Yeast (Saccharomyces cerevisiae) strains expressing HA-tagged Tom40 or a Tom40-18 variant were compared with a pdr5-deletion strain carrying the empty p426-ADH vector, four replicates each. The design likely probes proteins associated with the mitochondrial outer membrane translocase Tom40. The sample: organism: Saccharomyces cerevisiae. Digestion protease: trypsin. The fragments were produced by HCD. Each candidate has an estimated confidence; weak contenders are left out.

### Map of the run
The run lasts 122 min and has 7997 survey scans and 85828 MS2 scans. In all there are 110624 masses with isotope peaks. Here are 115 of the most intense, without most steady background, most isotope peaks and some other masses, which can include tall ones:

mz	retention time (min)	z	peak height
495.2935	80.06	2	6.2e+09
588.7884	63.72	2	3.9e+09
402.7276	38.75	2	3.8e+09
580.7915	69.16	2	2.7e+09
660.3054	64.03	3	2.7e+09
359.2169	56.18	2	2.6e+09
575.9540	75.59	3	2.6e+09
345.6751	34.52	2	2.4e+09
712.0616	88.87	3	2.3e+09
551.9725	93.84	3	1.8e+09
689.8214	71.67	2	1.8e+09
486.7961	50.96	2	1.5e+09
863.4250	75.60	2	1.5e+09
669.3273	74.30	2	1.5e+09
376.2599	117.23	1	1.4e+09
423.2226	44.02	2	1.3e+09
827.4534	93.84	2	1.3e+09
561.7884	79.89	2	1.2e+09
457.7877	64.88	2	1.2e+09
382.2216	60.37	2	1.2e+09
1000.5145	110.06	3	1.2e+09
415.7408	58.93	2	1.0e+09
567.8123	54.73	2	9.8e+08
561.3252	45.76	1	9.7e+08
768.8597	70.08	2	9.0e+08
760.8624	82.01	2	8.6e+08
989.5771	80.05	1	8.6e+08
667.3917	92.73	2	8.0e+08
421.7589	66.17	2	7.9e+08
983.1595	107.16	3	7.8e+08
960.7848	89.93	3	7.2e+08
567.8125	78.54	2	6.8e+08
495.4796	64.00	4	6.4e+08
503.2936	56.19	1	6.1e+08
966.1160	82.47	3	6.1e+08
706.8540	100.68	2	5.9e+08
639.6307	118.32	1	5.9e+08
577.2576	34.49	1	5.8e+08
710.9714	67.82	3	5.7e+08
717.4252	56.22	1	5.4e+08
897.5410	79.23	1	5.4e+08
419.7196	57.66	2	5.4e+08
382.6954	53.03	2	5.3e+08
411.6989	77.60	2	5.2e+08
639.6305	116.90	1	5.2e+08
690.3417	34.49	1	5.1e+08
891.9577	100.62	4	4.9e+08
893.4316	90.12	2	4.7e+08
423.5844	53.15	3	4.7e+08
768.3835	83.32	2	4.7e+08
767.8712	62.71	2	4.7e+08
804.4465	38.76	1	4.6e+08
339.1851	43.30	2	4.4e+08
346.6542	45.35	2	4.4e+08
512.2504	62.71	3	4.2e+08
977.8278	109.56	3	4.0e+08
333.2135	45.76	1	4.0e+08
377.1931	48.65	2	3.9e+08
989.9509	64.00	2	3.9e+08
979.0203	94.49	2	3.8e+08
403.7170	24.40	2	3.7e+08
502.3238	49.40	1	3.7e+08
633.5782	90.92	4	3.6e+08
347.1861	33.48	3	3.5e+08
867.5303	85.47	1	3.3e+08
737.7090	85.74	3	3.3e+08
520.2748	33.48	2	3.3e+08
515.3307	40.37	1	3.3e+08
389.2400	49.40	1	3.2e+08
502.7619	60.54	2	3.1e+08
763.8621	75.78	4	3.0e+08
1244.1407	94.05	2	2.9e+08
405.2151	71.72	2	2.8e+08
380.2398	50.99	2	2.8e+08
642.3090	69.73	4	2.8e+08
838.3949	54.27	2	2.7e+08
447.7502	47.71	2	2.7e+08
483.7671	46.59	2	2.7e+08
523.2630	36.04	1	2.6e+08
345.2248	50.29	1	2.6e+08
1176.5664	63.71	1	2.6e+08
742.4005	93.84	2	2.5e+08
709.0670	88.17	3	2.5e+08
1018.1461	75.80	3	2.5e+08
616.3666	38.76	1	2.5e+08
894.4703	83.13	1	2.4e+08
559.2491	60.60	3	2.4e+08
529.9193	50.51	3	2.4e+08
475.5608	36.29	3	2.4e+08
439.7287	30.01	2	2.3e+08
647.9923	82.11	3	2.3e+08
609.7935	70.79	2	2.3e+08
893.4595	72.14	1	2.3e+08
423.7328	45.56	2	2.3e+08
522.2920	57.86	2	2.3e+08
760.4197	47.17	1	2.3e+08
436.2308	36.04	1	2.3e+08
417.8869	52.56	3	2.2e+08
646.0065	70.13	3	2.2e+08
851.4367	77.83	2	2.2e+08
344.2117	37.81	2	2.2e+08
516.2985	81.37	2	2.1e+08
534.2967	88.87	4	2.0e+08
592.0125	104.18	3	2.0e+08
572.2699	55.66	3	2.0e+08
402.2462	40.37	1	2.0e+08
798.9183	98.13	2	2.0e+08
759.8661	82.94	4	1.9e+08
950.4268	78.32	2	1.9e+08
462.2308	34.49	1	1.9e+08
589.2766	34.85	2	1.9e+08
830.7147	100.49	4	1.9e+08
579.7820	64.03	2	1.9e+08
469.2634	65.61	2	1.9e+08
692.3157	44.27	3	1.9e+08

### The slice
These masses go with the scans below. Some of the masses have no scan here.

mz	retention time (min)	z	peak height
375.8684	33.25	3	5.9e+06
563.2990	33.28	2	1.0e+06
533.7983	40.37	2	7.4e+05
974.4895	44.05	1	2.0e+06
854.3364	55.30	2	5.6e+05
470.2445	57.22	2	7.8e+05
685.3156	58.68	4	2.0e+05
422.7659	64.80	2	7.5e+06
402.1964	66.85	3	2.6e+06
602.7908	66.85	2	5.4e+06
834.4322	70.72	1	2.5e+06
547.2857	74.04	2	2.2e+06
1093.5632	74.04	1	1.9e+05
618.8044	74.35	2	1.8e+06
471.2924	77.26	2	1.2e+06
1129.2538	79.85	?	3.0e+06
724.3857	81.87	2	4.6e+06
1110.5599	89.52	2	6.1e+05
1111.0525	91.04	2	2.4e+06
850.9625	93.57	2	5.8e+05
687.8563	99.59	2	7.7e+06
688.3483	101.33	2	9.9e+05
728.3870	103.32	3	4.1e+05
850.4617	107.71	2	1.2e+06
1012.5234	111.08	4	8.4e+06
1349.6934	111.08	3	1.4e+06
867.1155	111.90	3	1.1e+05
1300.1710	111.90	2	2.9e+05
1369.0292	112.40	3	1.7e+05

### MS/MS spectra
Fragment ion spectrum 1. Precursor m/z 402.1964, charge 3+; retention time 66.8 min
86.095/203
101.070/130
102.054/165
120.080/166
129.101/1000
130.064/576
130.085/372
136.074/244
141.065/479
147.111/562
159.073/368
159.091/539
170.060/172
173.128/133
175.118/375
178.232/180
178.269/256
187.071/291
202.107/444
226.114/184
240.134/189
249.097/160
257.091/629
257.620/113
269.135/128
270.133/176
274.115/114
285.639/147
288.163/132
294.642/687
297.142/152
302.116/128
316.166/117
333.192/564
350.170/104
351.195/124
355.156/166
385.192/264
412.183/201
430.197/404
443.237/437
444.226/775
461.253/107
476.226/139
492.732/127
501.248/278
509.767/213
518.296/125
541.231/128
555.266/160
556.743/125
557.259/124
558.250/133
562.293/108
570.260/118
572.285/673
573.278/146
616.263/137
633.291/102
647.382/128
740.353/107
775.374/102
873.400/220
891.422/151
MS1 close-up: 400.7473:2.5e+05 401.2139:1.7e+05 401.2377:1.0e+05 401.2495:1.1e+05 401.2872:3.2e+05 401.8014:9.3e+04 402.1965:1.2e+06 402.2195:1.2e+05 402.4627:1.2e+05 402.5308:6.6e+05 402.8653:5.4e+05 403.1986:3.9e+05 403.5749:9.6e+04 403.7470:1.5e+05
Shortlist: {"GEKDWQQWK": 0.99}
Fragment assignments:
  101.070 Q immonium
  102.054 E immonium
  129.101 y1-H2O
  130.085 y1-NH3
  147.111 y1
  159.091 W immonium
  187.071 b2
  316.166 y2-NH3
  333.192 y2
  412.183 b4-H2O
  430.197 b4
  443.237 y3-H2O
  444.226 y3-NH3
  461.253 y3
  501.248 y7-NH3++
  509.767 y7++
  572.285 y4-NH3
  616.263 b5
  775.374 y5
  873.400 y6-NH3

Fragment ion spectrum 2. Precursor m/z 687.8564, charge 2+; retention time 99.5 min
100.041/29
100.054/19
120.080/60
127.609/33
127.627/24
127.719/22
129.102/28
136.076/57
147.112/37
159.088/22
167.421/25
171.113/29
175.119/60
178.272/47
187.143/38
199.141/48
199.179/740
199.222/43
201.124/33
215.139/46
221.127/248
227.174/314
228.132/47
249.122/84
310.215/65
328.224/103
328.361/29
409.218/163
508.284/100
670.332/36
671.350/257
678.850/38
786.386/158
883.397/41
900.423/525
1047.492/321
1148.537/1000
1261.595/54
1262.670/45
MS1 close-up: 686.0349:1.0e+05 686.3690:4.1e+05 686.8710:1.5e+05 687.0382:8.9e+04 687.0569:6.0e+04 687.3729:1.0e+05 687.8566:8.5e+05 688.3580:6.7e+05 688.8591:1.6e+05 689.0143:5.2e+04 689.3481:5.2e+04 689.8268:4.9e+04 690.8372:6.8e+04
Shortlist: {"LITFNDYVSFR": 0.99}
Fragment assignments:
  120.080 F immonium
  136.076 Y immonium
  175.119 y1
  187.143 internal IT-CO
  199.179 a2
  215.139 internal IT
  221.127 internal TF-CO
  227.174 b2
  249.122 internal TF
  310.215 b3-H2O
  328.224 b3
  409.218 y3
  508.284 y4
  671.350 y5
  678.850 prec-H2O++
  786.386 y6
  883.397 y7-NH3
  900.423 y7
  1047.492 y8
  1148.537 y9

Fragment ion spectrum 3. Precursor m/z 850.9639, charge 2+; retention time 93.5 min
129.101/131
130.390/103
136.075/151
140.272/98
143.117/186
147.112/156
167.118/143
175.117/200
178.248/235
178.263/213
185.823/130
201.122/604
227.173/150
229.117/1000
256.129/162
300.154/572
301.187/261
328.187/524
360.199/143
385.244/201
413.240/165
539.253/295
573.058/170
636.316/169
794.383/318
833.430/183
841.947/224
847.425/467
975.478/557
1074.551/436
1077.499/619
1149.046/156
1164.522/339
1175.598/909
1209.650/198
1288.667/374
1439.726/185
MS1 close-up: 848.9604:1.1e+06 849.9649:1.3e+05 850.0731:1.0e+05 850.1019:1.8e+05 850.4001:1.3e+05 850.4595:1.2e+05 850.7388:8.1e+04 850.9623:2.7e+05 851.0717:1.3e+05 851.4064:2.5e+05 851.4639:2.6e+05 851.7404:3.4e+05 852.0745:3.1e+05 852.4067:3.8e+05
Shortlist: {"LADLLTVQTSLADNAR": 0.98}
Fragment assignments:
  167.118 b2-H2O
  175.117 y1
  300.154 b3
  360.199 y3
  385.244 a4
  413.240 b4
  841.947 prec-H2O++
  847.425 y8
  975.478 y9
  1074.551 y10
  1175.598 y11
  1209.650 b12-NH3
  1288.667 y12

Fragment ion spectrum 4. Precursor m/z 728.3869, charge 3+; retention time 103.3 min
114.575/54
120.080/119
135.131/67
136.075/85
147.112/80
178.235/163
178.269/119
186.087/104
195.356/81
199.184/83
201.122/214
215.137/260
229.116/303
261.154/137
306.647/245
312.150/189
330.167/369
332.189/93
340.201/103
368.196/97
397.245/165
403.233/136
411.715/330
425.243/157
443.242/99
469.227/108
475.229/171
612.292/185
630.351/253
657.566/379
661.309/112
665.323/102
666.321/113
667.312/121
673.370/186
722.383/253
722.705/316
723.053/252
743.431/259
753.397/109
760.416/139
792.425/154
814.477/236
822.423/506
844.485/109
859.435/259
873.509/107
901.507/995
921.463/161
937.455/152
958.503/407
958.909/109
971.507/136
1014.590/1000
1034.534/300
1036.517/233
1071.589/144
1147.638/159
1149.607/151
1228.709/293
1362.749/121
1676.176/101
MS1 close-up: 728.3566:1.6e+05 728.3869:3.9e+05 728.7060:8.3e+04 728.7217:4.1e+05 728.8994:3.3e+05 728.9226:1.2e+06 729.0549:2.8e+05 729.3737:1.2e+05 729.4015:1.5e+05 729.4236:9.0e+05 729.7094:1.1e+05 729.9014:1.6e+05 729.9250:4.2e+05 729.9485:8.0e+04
Shortlist: {"EIEGHILELIVDPLHGQDR": 0.90}
Fragment assignments:
  215.137 a2
  306.647 y5++
  411.715 y7++
  425.243 internal IVDP
  469.227 y8++
  475.229 y4
  612.292 y5
  722.383 prec-H2O+++
  722.705 prec-NH3+++
  792.425 b7
  822.423 y7
  921.463 b8
  937.455 y8
  1034.534 b9
  1036.517 y9
  1147.638 b10
  1149.607 y10
  1228.709 b11-H2O

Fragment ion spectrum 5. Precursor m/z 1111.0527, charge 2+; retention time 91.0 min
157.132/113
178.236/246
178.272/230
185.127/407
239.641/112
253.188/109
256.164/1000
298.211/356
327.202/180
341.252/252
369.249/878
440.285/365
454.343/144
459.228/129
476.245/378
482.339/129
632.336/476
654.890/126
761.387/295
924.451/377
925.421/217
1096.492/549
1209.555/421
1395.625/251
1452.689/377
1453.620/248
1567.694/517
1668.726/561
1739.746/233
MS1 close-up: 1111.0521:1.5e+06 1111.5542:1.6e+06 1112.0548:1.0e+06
Shortlist: {"AIALLATN[+0.9840]GGEIGDYEGVNQSK": 0.75}
Fragment assignments:
  157.132 a2
  185.127 b2
  256.164 b3
  298.211 internal IAL
  341.252 a4
  369.249 b4
  459.228 y4-NH3
  476.245 y4
  482.339 b5
  632.336 y6
  761.387 y7
  924.451 y8
  1096.492 y10
  1209.555 y11
  1395.625 y13
  1452.689 y14
  1567.694 y15
  1668.726 y16
  1739.746 y17

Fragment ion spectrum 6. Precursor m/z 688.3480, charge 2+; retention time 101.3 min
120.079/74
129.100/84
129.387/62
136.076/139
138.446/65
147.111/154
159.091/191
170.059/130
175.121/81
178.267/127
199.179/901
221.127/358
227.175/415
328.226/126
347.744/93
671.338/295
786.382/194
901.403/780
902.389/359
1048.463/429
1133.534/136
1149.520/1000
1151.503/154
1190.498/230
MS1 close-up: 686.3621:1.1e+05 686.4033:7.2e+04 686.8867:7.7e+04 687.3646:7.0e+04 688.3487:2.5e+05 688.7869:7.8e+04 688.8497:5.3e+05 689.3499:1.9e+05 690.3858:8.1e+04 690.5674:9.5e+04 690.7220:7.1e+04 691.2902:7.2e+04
Relative to scan 2, the neutral mass is about 0.98 Da heavier. Shared peaks include that scan's b2, b3, y1, y5 and y6. Moved by the same mass: scan 2's y7 to 901.403, y8 to 1048.463, y9 to 1149.520.
Shortlist: {"LITFN[+0.9840]DYVSFR": 0.99}
Fragment assignments:
  120.079 F immonium
  136.076 Y immonium
  175.121 y1
  199.179 a2
  227.175 b2
  328.226 b3
  671.338 y5
  786.382 y6
  901.403 y7
  1048.463 y8
  1149.520 y9

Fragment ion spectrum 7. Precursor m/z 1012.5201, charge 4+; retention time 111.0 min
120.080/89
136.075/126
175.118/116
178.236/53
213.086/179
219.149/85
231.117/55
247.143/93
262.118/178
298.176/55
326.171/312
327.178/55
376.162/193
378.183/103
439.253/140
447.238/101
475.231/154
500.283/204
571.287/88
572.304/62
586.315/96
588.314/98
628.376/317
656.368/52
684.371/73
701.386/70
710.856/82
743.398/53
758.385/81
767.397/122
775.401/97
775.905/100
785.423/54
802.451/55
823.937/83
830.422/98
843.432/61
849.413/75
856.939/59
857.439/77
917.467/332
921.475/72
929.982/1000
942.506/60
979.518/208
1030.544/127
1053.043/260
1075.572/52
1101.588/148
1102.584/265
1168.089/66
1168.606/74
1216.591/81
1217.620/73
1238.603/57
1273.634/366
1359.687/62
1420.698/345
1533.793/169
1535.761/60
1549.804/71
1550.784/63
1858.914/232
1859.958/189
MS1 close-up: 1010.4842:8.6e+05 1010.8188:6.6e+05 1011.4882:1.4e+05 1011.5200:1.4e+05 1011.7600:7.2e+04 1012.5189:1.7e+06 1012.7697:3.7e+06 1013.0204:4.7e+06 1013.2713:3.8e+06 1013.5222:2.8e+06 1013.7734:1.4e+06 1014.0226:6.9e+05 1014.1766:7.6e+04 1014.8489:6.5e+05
Shortlist: {"FNNVLLTADKFASAGYMVFVPDILFGDAISSDKPIDR": 0.99}
Fragment assignments:
  120.080 F immonium
  136.075 Y immonium
  175.118 y1
  213.086 internal PD
  219.149 internal VF-CO
  231.117 internal MV
  247.143 internal VF
  262.118 b2
  326.171 internal PDI
  376.162 b3
  378.183 internal MVF
  439.253 internal PDIL
  475.231 b4
  500.283 y4
  571.287 b5-NH3
  588.314 b5
  628.376 y5
  684.371 b6-NH3
  701.386 b6
  710.856 y13++
  743.398 y6
  758.385 y14-H2O++
  767.397 y14++
  775.401 b15++
  775.905 b15++ iso1
  785.423 b7-NH3
  802.451 b7
  823.937 y15++
  830.422 y7
  856.939 b16++
  857.439 b16++ iso1
  917.467 y8
  921.475 y17-NH3++
  929.982 y17++
  979.518 y18++
  1030.544 y9
  1053.043 y19++
  1101.588 y10
  1102.584 y20++
  1168.089 y21++
  1273.634 y12
  1420.698 y13
  1533.793 y14
  1549.804 b15

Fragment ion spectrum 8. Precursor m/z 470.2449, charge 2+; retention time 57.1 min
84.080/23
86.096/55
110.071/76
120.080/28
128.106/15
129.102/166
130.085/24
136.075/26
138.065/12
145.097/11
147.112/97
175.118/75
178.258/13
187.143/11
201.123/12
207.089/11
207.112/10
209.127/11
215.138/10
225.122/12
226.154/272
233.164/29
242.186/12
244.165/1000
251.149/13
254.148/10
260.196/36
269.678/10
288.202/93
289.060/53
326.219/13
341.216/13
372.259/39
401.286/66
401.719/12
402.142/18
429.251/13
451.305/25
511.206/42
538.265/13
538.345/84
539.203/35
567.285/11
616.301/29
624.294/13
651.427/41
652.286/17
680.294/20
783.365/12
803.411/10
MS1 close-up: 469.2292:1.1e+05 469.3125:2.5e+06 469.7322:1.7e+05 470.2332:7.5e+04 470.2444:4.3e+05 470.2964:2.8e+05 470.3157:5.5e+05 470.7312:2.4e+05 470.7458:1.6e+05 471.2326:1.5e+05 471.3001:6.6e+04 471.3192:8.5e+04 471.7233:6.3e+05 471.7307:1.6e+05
Shortlist: {"HC[+47.9847]IHLLR": 0.40}
Fragment assignments:
  86.096 L/I immonium
  110.071 H immonium
  175.118 y1
  269.678 y4++
  288.202 y2
  289.060 b2
  326.219 y5++
  401.286 y3
  401.719 y6++
  402.142 b3
  511.206 a4
  538.345 y4
  539.203 b4
  624.294 a5
  651.427 y5
  652.286 b5

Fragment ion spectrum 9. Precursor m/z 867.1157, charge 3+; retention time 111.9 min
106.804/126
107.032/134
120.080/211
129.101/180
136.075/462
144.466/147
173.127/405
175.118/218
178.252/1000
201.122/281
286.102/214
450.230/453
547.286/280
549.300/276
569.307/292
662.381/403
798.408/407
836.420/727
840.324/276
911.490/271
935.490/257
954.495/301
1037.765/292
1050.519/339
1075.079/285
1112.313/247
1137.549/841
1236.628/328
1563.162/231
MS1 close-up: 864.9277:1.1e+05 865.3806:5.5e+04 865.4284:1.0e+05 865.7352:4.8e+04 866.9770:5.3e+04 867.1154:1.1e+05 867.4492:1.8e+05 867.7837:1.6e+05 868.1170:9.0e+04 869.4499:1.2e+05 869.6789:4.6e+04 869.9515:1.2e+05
Shortlist: {"SIPFEELISLYAVSDVC[+71.0371]LVSSTR": 0.90}
Fragment assignments:
  120.080 F immonium
  136.075 Y immonium
  173.127 a2
  175.118 y1
  201.122 b2
  450.230 y4
  549.300 y5
  662.381 y6
  798.408 b7-H2O
  836.420 y7
  911.490 b8-H2O
  935.490 y8
  1050.519 y9
  1137.549 y10
  1236.628 y11

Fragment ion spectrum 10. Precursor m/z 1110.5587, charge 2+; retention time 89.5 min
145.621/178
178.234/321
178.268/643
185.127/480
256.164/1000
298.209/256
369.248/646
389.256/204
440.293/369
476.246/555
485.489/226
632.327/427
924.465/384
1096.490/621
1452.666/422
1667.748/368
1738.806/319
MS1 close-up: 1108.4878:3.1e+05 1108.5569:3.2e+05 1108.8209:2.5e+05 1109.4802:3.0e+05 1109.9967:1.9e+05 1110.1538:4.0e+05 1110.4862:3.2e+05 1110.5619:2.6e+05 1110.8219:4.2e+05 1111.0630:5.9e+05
Shortlist: {"AIALLATNGGEIGDYEGVNQSK": 0.90}
Fragment assignments:
  185.127 b2
  256.164 b3
  298.209 internal IAL
  369.248 b4
  476.246 y4
  632.327 y6
  1096.490 y10
  1452.666 y14
  1667.748 y16
  1738.806 y17

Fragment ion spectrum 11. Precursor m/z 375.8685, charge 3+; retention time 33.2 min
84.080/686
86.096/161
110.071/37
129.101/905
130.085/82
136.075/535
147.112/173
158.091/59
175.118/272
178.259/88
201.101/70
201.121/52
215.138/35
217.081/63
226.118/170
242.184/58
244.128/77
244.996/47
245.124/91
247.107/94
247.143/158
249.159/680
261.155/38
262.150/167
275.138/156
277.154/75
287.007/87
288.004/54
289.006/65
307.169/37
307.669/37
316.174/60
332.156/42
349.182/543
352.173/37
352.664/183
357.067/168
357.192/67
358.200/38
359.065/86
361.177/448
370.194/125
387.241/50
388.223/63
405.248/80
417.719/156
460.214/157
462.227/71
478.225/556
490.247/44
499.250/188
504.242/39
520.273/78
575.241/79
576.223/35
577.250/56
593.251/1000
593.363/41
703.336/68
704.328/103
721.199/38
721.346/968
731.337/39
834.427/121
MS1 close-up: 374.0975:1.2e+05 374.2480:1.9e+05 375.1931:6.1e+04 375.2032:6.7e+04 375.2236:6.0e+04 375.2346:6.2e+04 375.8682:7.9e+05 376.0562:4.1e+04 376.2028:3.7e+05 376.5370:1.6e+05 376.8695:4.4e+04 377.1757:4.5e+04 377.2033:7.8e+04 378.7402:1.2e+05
Shortlist: {"KYIKDESSR": 0.99}
Fragment assignments:
  84.080 K-NH3 immonium
  86.096 L/I immonium
  136.075 Y immonium
  158.091 y1-NH3
  175.118 y1
  217.081 internal ES
  242.184 internal IK
  244.128 internal KD
  245.124 y2-NH3
  249.159 internal YI-CO
  262.150 y2
  275.138 b2-NH3
  277.154 internal YI
  316.174 b5-NH3++
  332.156 y3-NH3
  349.182 y3
  352.173 y6-H2O++
  352.664 y6-NH3++
  361.177 y6++
  370.194 prec-NH3+++
  387.241 b3-H2O
  388.223 b3-NH3
  405.248 b3
  417.719 y7++
  460.214 y4-H2O
  478.225 y4
  490.247 y8-H2O++
  499.250 y8++
  520.273 internal YIKD
  575.241 y5-H2O
  576.223 y5-NH3
  593.251 y5
  703.336 y6-H2O
  721.346 y6
  834.427 y7

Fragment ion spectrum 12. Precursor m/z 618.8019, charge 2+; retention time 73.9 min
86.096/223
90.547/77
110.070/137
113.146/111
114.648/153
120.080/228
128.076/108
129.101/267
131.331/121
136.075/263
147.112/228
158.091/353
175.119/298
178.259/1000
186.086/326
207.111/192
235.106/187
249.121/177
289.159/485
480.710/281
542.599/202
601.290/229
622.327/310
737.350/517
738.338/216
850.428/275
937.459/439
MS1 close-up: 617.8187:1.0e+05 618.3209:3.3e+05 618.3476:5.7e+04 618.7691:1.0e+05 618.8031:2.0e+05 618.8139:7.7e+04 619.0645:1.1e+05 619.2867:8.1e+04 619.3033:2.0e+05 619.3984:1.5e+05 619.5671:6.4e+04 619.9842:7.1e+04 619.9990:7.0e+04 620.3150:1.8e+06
Shortlist: {"NANSLDSFNVR": 0.99}
Fragment assignments:
  86.096 L/I immonium
  120.080 F immonium
  158.091 a2
  175.119 y1
  186.086 b2
  207.111 internal SF-CO
  235.106 internal SF
  622.327 y5
  737.350 y6
  850.428 y7
  937.459 y8

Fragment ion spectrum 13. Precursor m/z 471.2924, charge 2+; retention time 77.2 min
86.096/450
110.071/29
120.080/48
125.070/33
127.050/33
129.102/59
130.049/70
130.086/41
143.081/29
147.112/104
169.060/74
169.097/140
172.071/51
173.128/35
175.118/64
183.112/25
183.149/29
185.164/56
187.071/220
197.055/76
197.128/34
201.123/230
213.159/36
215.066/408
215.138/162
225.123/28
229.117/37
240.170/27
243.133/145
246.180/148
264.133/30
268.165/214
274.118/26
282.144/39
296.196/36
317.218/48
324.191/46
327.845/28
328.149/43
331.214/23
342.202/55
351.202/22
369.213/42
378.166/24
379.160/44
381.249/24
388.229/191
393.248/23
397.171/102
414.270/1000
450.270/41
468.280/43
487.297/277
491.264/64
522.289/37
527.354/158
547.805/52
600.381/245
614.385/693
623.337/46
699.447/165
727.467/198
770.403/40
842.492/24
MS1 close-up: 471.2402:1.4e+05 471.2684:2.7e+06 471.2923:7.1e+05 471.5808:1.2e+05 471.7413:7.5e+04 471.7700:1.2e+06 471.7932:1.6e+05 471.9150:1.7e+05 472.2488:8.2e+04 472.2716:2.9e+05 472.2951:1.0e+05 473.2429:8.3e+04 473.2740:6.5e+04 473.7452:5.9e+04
Shortlist: {"ELVIVGGVR": 0.99}
Fragment assignments:
  86.096 L/I immonium
  175.118 y1
  215.138 a2
  225.123 b2-H2O
  243.133 b2
  324.191 b3-H2O
  342.202 b3
  388.229 y4
  487.297 y5
  600.381 y6
  699.447 y7

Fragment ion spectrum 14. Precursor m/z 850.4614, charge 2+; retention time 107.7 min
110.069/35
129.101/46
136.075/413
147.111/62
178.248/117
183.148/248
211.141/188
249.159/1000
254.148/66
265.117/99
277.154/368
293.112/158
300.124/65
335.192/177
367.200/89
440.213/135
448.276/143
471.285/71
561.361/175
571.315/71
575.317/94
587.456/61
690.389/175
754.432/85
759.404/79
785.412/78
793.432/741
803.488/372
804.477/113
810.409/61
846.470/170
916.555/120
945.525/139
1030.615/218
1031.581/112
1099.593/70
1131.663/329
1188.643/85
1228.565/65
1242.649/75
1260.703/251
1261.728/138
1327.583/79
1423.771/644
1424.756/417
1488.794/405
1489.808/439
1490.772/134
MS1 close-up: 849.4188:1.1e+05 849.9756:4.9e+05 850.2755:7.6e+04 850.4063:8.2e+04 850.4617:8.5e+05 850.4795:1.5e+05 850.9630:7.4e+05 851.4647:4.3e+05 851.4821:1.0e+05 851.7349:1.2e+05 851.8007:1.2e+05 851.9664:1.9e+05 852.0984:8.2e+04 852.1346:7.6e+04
Shortlist: {"YIYETNILELLSTK": 0.99}
Fragment assignments:
  129.101 y1-H2O
  136.075 Y immonium
  147.111 y1
  249.159 a2
  265.117 internal YE-CO
  277.154 b2
  293.112 internal YE
  335.192 y3
  440.213 b3
  448.276 y4
  561.361 y5
  803.488 y7
  1030.615 y9
  1131.663 y10
  1260.703 y11
  1423.771 y12

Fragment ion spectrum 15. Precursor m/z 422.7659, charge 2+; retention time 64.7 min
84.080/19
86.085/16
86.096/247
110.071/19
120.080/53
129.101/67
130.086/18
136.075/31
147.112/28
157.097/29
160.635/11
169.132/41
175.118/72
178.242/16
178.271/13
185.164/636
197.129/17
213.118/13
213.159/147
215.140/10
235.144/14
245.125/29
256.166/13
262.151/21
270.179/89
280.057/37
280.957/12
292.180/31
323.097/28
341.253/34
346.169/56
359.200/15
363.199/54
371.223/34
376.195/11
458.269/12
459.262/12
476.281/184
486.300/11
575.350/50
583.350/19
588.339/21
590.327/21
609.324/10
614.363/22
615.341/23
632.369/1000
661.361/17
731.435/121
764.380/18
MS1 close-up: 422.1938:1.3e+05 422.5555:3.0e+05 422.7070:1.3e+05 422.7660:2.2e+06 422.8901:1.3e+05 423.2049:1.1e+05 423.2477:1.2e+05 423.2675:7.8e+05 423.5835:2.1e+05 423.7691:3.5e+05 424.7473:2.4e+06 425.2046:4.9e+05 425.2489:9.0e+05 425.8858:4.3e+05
Shortlist: {"LVGVITSR": 0.98}
Fragment assignments:
  86.096 L/I immonium
  129.101 internal VG-CO
  157.097 internal VG
  175.118 y1
  185.164 a2
  197.129 internal IT-H2O
  213.159 b2
  215.140 internal IT
  245.125 y2-NH3
  256.166 internal VGV
  262.151 y2
  270.179 b3
  346.169 y3-NH3
  363.199 y3
  458.269 y4-H2O
  459.262 y4-NH3
  476.281 y4
  575.350 y5
  614.363 y6-H2O
  615.341 y6-NH3
  632.369 y6
  731.435 y7

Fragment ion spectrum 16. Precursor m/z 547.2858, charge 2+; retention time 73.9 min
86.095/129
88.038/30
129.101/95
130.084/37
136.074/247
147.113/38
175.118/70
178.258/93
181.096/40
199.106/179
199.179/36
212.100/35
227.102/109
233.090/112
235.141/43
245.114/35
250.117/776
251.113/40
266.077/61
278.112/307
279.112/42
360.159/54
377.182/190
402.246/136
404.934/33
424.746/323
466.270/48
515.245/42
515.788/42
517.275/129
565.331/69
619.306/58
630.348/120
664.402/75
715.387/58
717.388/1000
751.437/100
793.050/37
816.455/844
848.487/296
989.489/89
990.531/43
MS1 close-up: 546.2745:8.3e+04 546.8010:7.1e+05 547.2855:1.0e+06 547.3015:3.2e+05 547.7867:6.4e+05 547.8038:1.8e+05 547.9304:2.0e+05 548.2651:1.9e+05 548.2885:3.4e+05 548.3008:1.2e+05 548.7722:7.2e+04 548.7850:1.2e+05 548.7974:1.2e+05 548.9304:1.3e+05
Shortlist: {"NYVSIDINR": 0.99}
Fragment assignments:
  86.095 L/I immonium
  88.038 D immonium
  136.074 Y immonium
  175.118 y1
  250.117 a2
  278.112 b2
  360.159 b3-NH3
  377.182 b3
  402.246 y3
  517.275 y4
  630.348 y5
  717.388 y6
  816.455 y7

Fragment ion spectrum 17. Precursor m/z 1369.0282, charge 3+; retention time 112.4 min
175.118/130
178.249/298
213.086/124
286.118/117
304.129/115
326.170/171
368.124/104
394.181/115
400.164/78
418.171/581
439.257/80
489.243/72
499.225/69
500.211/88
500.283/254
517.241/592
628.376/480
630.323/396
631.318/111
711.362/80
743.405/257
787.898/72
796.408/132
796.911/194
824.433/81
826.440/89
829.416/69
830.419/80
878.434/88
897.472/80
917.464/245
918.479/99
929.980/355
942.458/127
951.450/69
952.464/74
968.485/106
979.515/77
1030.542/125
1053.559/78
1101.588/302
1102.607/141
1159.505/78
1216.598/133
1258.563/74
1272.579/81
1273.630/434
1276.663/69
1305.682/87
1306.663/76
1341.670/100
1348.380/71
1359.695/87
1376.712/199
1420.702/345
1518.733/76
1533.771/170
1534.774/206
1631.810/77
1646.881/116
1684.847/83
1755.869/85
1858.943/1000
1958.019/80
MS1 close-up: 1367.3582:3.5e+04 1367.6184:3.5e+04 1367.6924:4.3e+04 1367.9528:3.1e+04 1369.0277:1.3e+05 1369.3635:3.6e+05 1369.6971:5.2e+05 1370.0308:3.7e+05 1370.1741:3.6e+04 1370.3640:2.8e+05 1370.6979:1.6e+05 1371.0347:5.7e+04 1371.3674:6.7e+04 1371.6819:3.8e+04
Relative to scan 7, the neutral mass is about 58.01 Da heavier. Recurring here: that scan's y8, y9, y10, y12, y13, y14, y17++ and y18++.
Shortlist: {"[+42.0106]-FNNVLLTADKFASAGYM[+15.9949]VFVPDILFGDAISSDKPIDR": 0.80}
Fragment assignments:
  175.118 y1
  213.086 internal PD
  286.118 b2-H2O
  304.129 b2
  326.170 internal PDI
  368.124 internal GYM[+15.9949]
  394.181 internal M[+15.9949]VF
  400.164 b3-H2O
  418.171 b3
  439.257 internal PDIL
  489.243 a4
  499.225 b4-H2O
  500.211 b4-NH3
  500.283 y4
  517.241 b4
  628.376 y5
  630.323 b5
  743.405 b6
  787.898 b15-NH3++
  796.408 b15++
  796.911 b15++ iso1
  826.440 b7-H2O
  897.472 b8-H2O
  917.464 y8
  929.980 y17++
  942.458 b17-H2O++
  951.450 b17++
  979.515 y18++
  1030.542 y9
  1101.588 y10
  1216.598 y11
  1273.630 y12
  1305.682 b11
  1359.695 b12-NH3
  1376.712 b12
  1420.702 y13
  1533.771 y14
  1534.774 b14
  1646.881 y15
  1858.943 y17
  1958.019 y18

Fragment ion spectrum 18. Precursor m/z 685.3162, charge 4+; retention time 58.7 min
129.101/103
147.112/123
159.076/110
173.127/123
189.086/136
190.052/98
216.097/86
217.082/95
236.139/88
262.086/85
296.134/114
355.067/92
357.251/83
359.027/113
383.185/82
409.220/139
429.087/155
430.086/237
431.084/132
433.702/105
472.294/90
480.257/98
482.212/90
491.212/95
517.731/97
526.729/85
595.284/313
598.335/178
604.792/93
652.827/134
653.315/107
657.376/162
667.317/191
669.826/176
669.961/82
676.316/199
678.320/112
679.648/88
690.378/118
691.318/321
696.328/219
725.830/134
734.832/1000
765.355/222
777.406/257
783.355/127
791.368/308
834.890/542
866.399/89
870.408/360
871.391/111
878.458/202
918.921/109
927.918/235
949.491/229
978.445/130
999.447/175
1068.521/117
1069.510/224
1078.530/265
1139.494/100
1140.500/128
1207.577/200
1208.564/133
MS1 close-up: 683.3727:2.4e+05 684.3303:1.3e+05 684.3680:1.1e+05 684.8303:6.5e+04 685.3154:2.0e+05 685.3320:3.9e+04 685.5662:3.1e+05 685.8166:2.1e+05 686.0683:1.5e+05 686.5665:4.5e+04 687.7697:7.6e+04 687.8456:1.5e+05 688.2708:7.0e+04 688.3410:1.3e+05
Shortlist: {"SAHLADTSTDASISC[+71.0371]EEATSSQEAKK": 0.90}
Fragment assignments:
  129.101 y1-H2O
  147.112 y1
  159.076 b2
  189.086 internal TS
  216.097 internal SQ
  217.082 internal DT
  262.086 internal SC[+71.0371]
  296.134 b3
  383.185 b8-H2O++
  409.220 b4
  433.702 b9-H2O++
  480.257 b5
  491.212 b10-H2O++
  526.729 b11-H2O++
  595.284 b6
  678.320 b7-H2O
  690.378 y6
  691.318 y12++
  696.328 b7
  725.830 y13-H2O++
  734.832 y13++
  765.355 b8-H2O
  777.406 y7
  783.355 b8
  791.368 y14++
  834.890 y15++
  866.399 b9-H2O
  870.408 y16++
  878.458 y8
  918.921 y17-H2O++
  927.918 y17++
  949.491 y9
  978.445 y18++
  999.447 b10
  1078.530 y10
  1139.494 b12-H2O
  1140.500 b12-H2O iso1
  1207.577 y11

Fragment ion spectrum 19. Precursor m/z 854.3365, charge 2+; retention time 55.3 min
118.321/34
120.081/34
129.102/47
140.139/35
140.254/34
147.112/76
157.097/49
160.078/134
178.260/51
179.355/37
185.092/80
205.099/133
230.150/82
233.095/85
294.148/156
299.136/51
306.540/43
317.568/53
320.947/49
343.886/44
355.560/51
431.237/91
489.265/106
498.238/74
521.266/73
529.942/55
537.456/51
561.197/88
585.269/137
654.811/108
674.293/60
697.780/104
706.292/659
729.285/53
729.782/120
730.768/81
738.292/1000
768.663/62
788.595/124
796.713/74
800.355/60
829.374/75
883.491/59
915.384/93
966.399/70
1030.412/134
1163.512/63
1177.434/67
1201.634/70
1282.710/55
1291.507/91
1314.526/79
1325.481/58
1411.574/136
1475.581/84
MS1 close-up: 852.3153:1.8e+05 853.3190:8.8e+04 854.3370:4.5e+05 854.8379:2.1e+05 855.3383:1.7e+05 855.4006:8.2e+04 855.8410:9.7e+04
Shortlist: {"MTPSNM[+15.9949]DDNTSGFM[+15.9949]K": 0.99}
Fragment assignments:
  120.081 F immonium
  129.102 y1-H2O
  147.112 y1
  157.097 internal PS-CO
  185.092 internal PS
  205.099 a2
  230.150 y2-CH4SO
  233.095 b2
  294.148 y2
  299.136 internal PSN
  498.238 y4
  561.197 internal PSNM[+15.9949]D
  585.269 y5
  706.292 y13-CH4SO++
  729.285 y13-H2O++
  729.782 y13-NH3++
  738.292 y13++
  800.355 y7
  915.384 y8
  1030.412 y9
  1177.434 y10
  1291.507 y11
  1314.526 y12-CH4SO
  1411.574 y13-CH4SO
  1475.581 y13

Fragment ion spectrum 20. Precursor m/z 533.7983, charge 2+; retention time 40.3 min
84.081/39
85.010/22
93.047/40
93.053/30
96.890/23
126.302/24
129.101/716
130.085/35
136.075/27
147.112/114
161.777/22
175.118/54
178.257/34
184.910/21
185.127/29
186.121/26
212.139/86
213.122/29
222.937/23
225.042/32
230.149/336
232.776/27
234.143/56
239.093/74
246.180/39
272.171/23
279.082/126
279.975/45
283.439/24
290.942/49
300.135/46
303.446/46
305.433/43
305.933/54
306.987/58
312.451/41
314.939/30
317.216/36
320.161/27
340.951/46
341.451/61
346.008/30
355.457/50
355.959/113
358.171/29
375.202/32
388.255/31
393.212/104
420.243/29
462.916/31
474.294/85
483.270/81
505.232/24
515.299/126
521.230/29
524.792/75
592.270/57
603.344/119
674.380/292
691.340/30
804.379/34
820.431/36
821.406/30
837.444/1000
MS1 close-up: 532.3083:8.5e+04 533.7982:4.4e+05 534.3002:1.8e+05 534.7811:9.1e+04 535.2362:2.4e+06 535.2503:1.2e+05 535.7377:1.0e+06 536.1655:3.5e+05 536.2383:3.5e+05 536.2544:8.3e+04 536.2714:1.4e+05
Shortlist: {"TKYATNAAVK": 0.99}
Fragment assignments:
  84.081 K-NH3 immonium
  129.101 y1-H2O
  130.085 y1-NH3
  136.075 Y immonium
  147.112 y1
  212.139 b2-H2O
  213.122 b2-NH3
  230.149 b2
  246.180 y2
  317.216 y3
  358.171 internal ATNA
  375.202 b3-H2O
  388.255 y4
  393.212 b3
  483.270 y9++
  524.792 prec-H2O++
  603.344 y6
  674.380 y7
  804.379 b8-NH3
  821.406 b8
  837.444 y8

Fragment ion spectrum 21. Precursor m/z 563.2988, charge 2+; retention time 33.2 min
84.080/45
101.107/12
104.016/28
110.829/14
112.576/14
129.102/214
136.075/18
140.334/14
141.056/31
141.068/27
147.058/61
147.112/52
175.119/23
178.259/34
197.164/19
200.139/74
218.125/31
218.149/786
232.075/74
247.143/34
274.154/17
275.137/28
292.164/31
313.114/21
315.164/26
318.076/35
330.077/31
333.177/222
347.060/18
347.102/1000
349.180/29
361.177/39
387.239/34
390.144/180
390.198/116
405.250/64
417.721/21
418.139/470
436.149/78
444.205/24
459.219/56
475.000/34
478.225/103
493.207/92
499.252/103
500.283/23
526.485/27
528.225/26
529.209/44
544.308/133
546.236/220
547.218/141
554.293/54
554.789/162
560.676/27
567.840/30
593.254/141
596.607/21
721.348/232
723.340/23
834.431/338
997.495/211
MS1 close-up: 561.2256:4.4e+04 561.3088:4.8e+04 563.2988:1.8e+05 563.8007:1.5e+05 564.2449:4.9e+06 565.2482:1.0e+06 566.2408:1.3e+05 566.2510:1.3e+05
Same neutral mass as scan 11, at another charge and at about the same time. The peaks in common include that scan's y3, y4, y5, y6, y6++, y7, y7++ and y8++.
Shortlist: {"KYIKDESSR": 0.99}
Fragment assignments:
  84.080 K-NH3 immonium
  101.107 a1
  136.075 Y immonium
  175.119 y1
  274.154 b2-H2O
  275.137 b2-NH3
  292.164 b2
  349.180 y3
  361.177 y6++
  387.239 b3-H2O
  405.250 b3
  417.721 y7++
  478.225 y4
  499.252 y8++
  554.293 prec-H2O++
  554.789 prec-NH3++
  593.254 y5
  721.348 y6
  834.431 y7
  997.495 y8

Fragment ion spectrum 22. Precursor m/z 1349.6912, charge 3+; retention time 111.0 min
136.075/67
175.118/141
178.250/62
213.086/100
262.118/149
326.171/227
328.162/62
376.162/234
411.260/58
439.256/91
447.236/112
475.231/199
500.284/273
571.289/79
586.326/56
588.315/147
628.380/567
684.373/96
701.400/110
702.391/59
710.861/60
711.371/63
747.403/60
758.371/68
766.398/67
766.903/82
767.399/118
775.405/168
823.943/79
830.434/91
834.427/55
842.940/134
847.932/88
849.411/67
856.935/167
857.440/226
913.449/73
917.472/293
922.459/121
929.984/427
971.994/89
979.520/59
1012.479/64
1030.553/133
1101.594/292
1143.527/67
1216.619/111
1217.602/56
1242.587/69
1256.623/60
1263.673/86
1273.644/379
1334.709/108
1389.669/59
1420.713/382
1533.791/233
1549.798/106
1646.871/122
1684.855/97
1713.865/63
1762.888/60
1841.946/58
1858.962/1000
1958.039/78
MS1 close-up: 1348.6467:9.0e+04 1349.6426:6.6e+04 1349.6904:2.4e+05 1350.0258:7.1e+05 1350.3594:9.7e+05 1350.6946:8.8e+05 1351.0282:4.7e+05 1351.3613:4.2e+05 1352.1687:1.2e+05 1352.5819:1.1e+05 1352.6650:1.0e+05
The same neutral mass as scan 7, in a different charge state and at about the same time. Shared peaks include that scan's y12, y13, y13++, y14, y14++, y15++, y17++ and y18++.
Shortlist: {"FNNVLLTADKFASAGYMVFVPDILFGDAISSDKPIDR": 0.99}
Fragment assignments:
  136.075 Y immonium
  175.118 y1
  213.086 internal PD
  262.118 b2
  326.171 internal PDI
  328.162 internal NNV
  376.162 b3
  439.256 internal PDIL
  447.236 a4
  475.231 b4
  500.284 y4
  571.289 b5-NH3
  586.326 internal PDILF
  588.315 b5
  628.380 y5
  684.373 b6-NH3
  701.400 b6
  710.861 y13++
  711.371 b13++
  766.398 b15-H2O++
  766.903 b15-NH3++
  767.399 y14++
  775.405 b15++
  823.943 y15++
  830.434 y7
  847.932 b16-H2O++
  856.935 b16++
  857.440 b16++ iso1
  913.449 b17-H2O++
  917.472 y8
  922.459 b17++
  929.984 y17++
  971.994 b18++
  979.520 y18++
  1030.553 y9
  1101.594 y10
  1216.619 y11
  1256.623 y12-NH3
  1263.673 b11
  1273.644 y12
  1334.709 b12
  1420.713 y13
  1533.791 y14
  1549.798 b15
  1646.871 y15
  1841.946 y17-NH3
  1858.962 y17
  1958.039 y18

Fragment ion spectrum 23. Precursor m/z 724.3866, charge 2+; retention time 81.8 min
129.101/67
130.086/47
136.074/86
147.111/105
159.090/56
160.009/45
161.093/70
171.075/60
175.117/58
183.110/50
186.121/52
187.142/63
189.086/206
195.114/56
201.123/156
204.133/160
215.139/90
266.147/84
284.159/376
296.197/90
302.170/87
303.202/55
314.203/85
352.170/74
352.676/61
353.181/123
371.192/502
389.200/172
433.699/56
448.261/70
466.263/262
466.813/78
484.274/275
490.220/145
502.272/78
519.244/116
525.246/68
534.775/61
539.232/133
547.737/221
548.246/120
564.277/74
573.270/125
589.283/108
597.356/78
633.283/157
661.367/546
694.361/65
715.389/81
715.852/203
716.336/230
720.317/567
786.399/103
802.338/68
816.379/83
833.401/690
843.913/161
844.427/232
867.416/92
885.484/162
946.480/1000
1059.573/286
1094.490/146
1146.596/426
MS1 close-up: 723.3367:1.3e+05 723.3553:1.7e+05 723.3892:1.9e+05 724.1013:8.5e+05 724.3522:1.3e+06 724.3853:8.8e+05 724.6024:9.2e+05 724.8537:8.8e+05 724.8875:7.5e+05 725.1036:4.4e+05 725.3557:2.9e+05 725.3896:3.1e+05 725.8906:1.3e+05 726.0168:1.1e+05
Shortlist: {"STISIIISNNEEK": 0.99}
Fragment assignments:
  129.101 y1-H2O
  130.086 y1-NH3
  147.111 y1
  161.093 a2
  171.075 b2-H2O
  187.142 internal TI-CO
  189.086 b2
  201.123 internal IS
  215.139 internal TI
  284.159 b3-H2O
  302.170 b3
  371.192 b4-H2O
  389.200 b4
  484.274 b5-H2O
  519.244 y4
  597.356 b6-H2O
  633.283 y5
  715.389 prec-H2O++
  720.317 y6
  816.379 y7-NH3
  833.401 y7
  946.480 y8
  1059.573 y9
  1146.596 y10

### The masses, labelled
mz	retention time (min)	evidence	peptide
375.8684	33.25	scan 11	KYIKDESSR
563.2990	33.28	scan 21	KYIKDESSR
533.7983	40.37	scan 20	TKYATNAAVK
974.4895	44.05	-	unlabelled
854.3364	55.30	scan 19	MTPSNM[+15.9949]DDNTSGFM[+15.9949]K
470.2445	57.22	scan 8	HC[+47.9847]IHLLR (only a guess)
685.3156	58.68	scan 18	SAHLADTSTDASISC[+71.0371]EEATSSQEAKK
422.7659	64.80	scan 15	LVGVITSR
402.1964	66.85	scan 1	GEKDWQQWK
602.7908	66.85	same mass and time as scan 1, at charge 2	GEKDWQQWK
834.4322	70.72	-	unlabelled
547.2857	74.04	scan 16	NYVSIDINR
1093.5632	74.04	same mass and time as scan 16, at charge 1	NYVSIDINR
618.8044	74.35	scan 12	NANSLDSFNVR
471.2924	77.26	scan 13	ELVIVGGVR
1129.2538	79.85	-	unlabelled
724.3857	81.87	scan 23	STISIIISNNEEK
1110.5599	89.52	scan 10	AIALLATNGGEIGDYEGVNQSK
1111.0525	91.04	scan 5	AIALLATN[+0.9840]GGEIGDYEGVNQSK (uncertain)
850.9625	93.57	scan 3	LADLLTVQTSLADNAR
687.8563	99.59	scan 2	LITFNDYVSFR
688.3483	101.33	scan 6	LITFN[+0.9840]DYVSFR
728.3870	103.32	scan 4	EIEGHILELIVDPLHGQDR
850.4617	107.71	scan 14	YIYETNILELLSTK
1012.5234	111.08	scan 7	FNNVLLTADKFASAGYMVFVPDILFGDAISSDKPIDR
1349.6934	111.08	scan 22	FNNVLLTADKFASAGYMVFVPDILFGDAISSDKPIDR
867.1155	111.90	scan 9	SIPFEELISLYAVSDVC[+71.0371]LVSSTR
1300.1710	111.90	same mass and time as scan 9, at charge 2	SIPFEELISLYAVSDVC[+71.0371]LVSSTR
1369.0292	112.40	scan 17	[+42.0106]-FNNVLLTADKFASAGYM[+15.9949]VFVPDILFGDAISSDKPIDR (uncertain)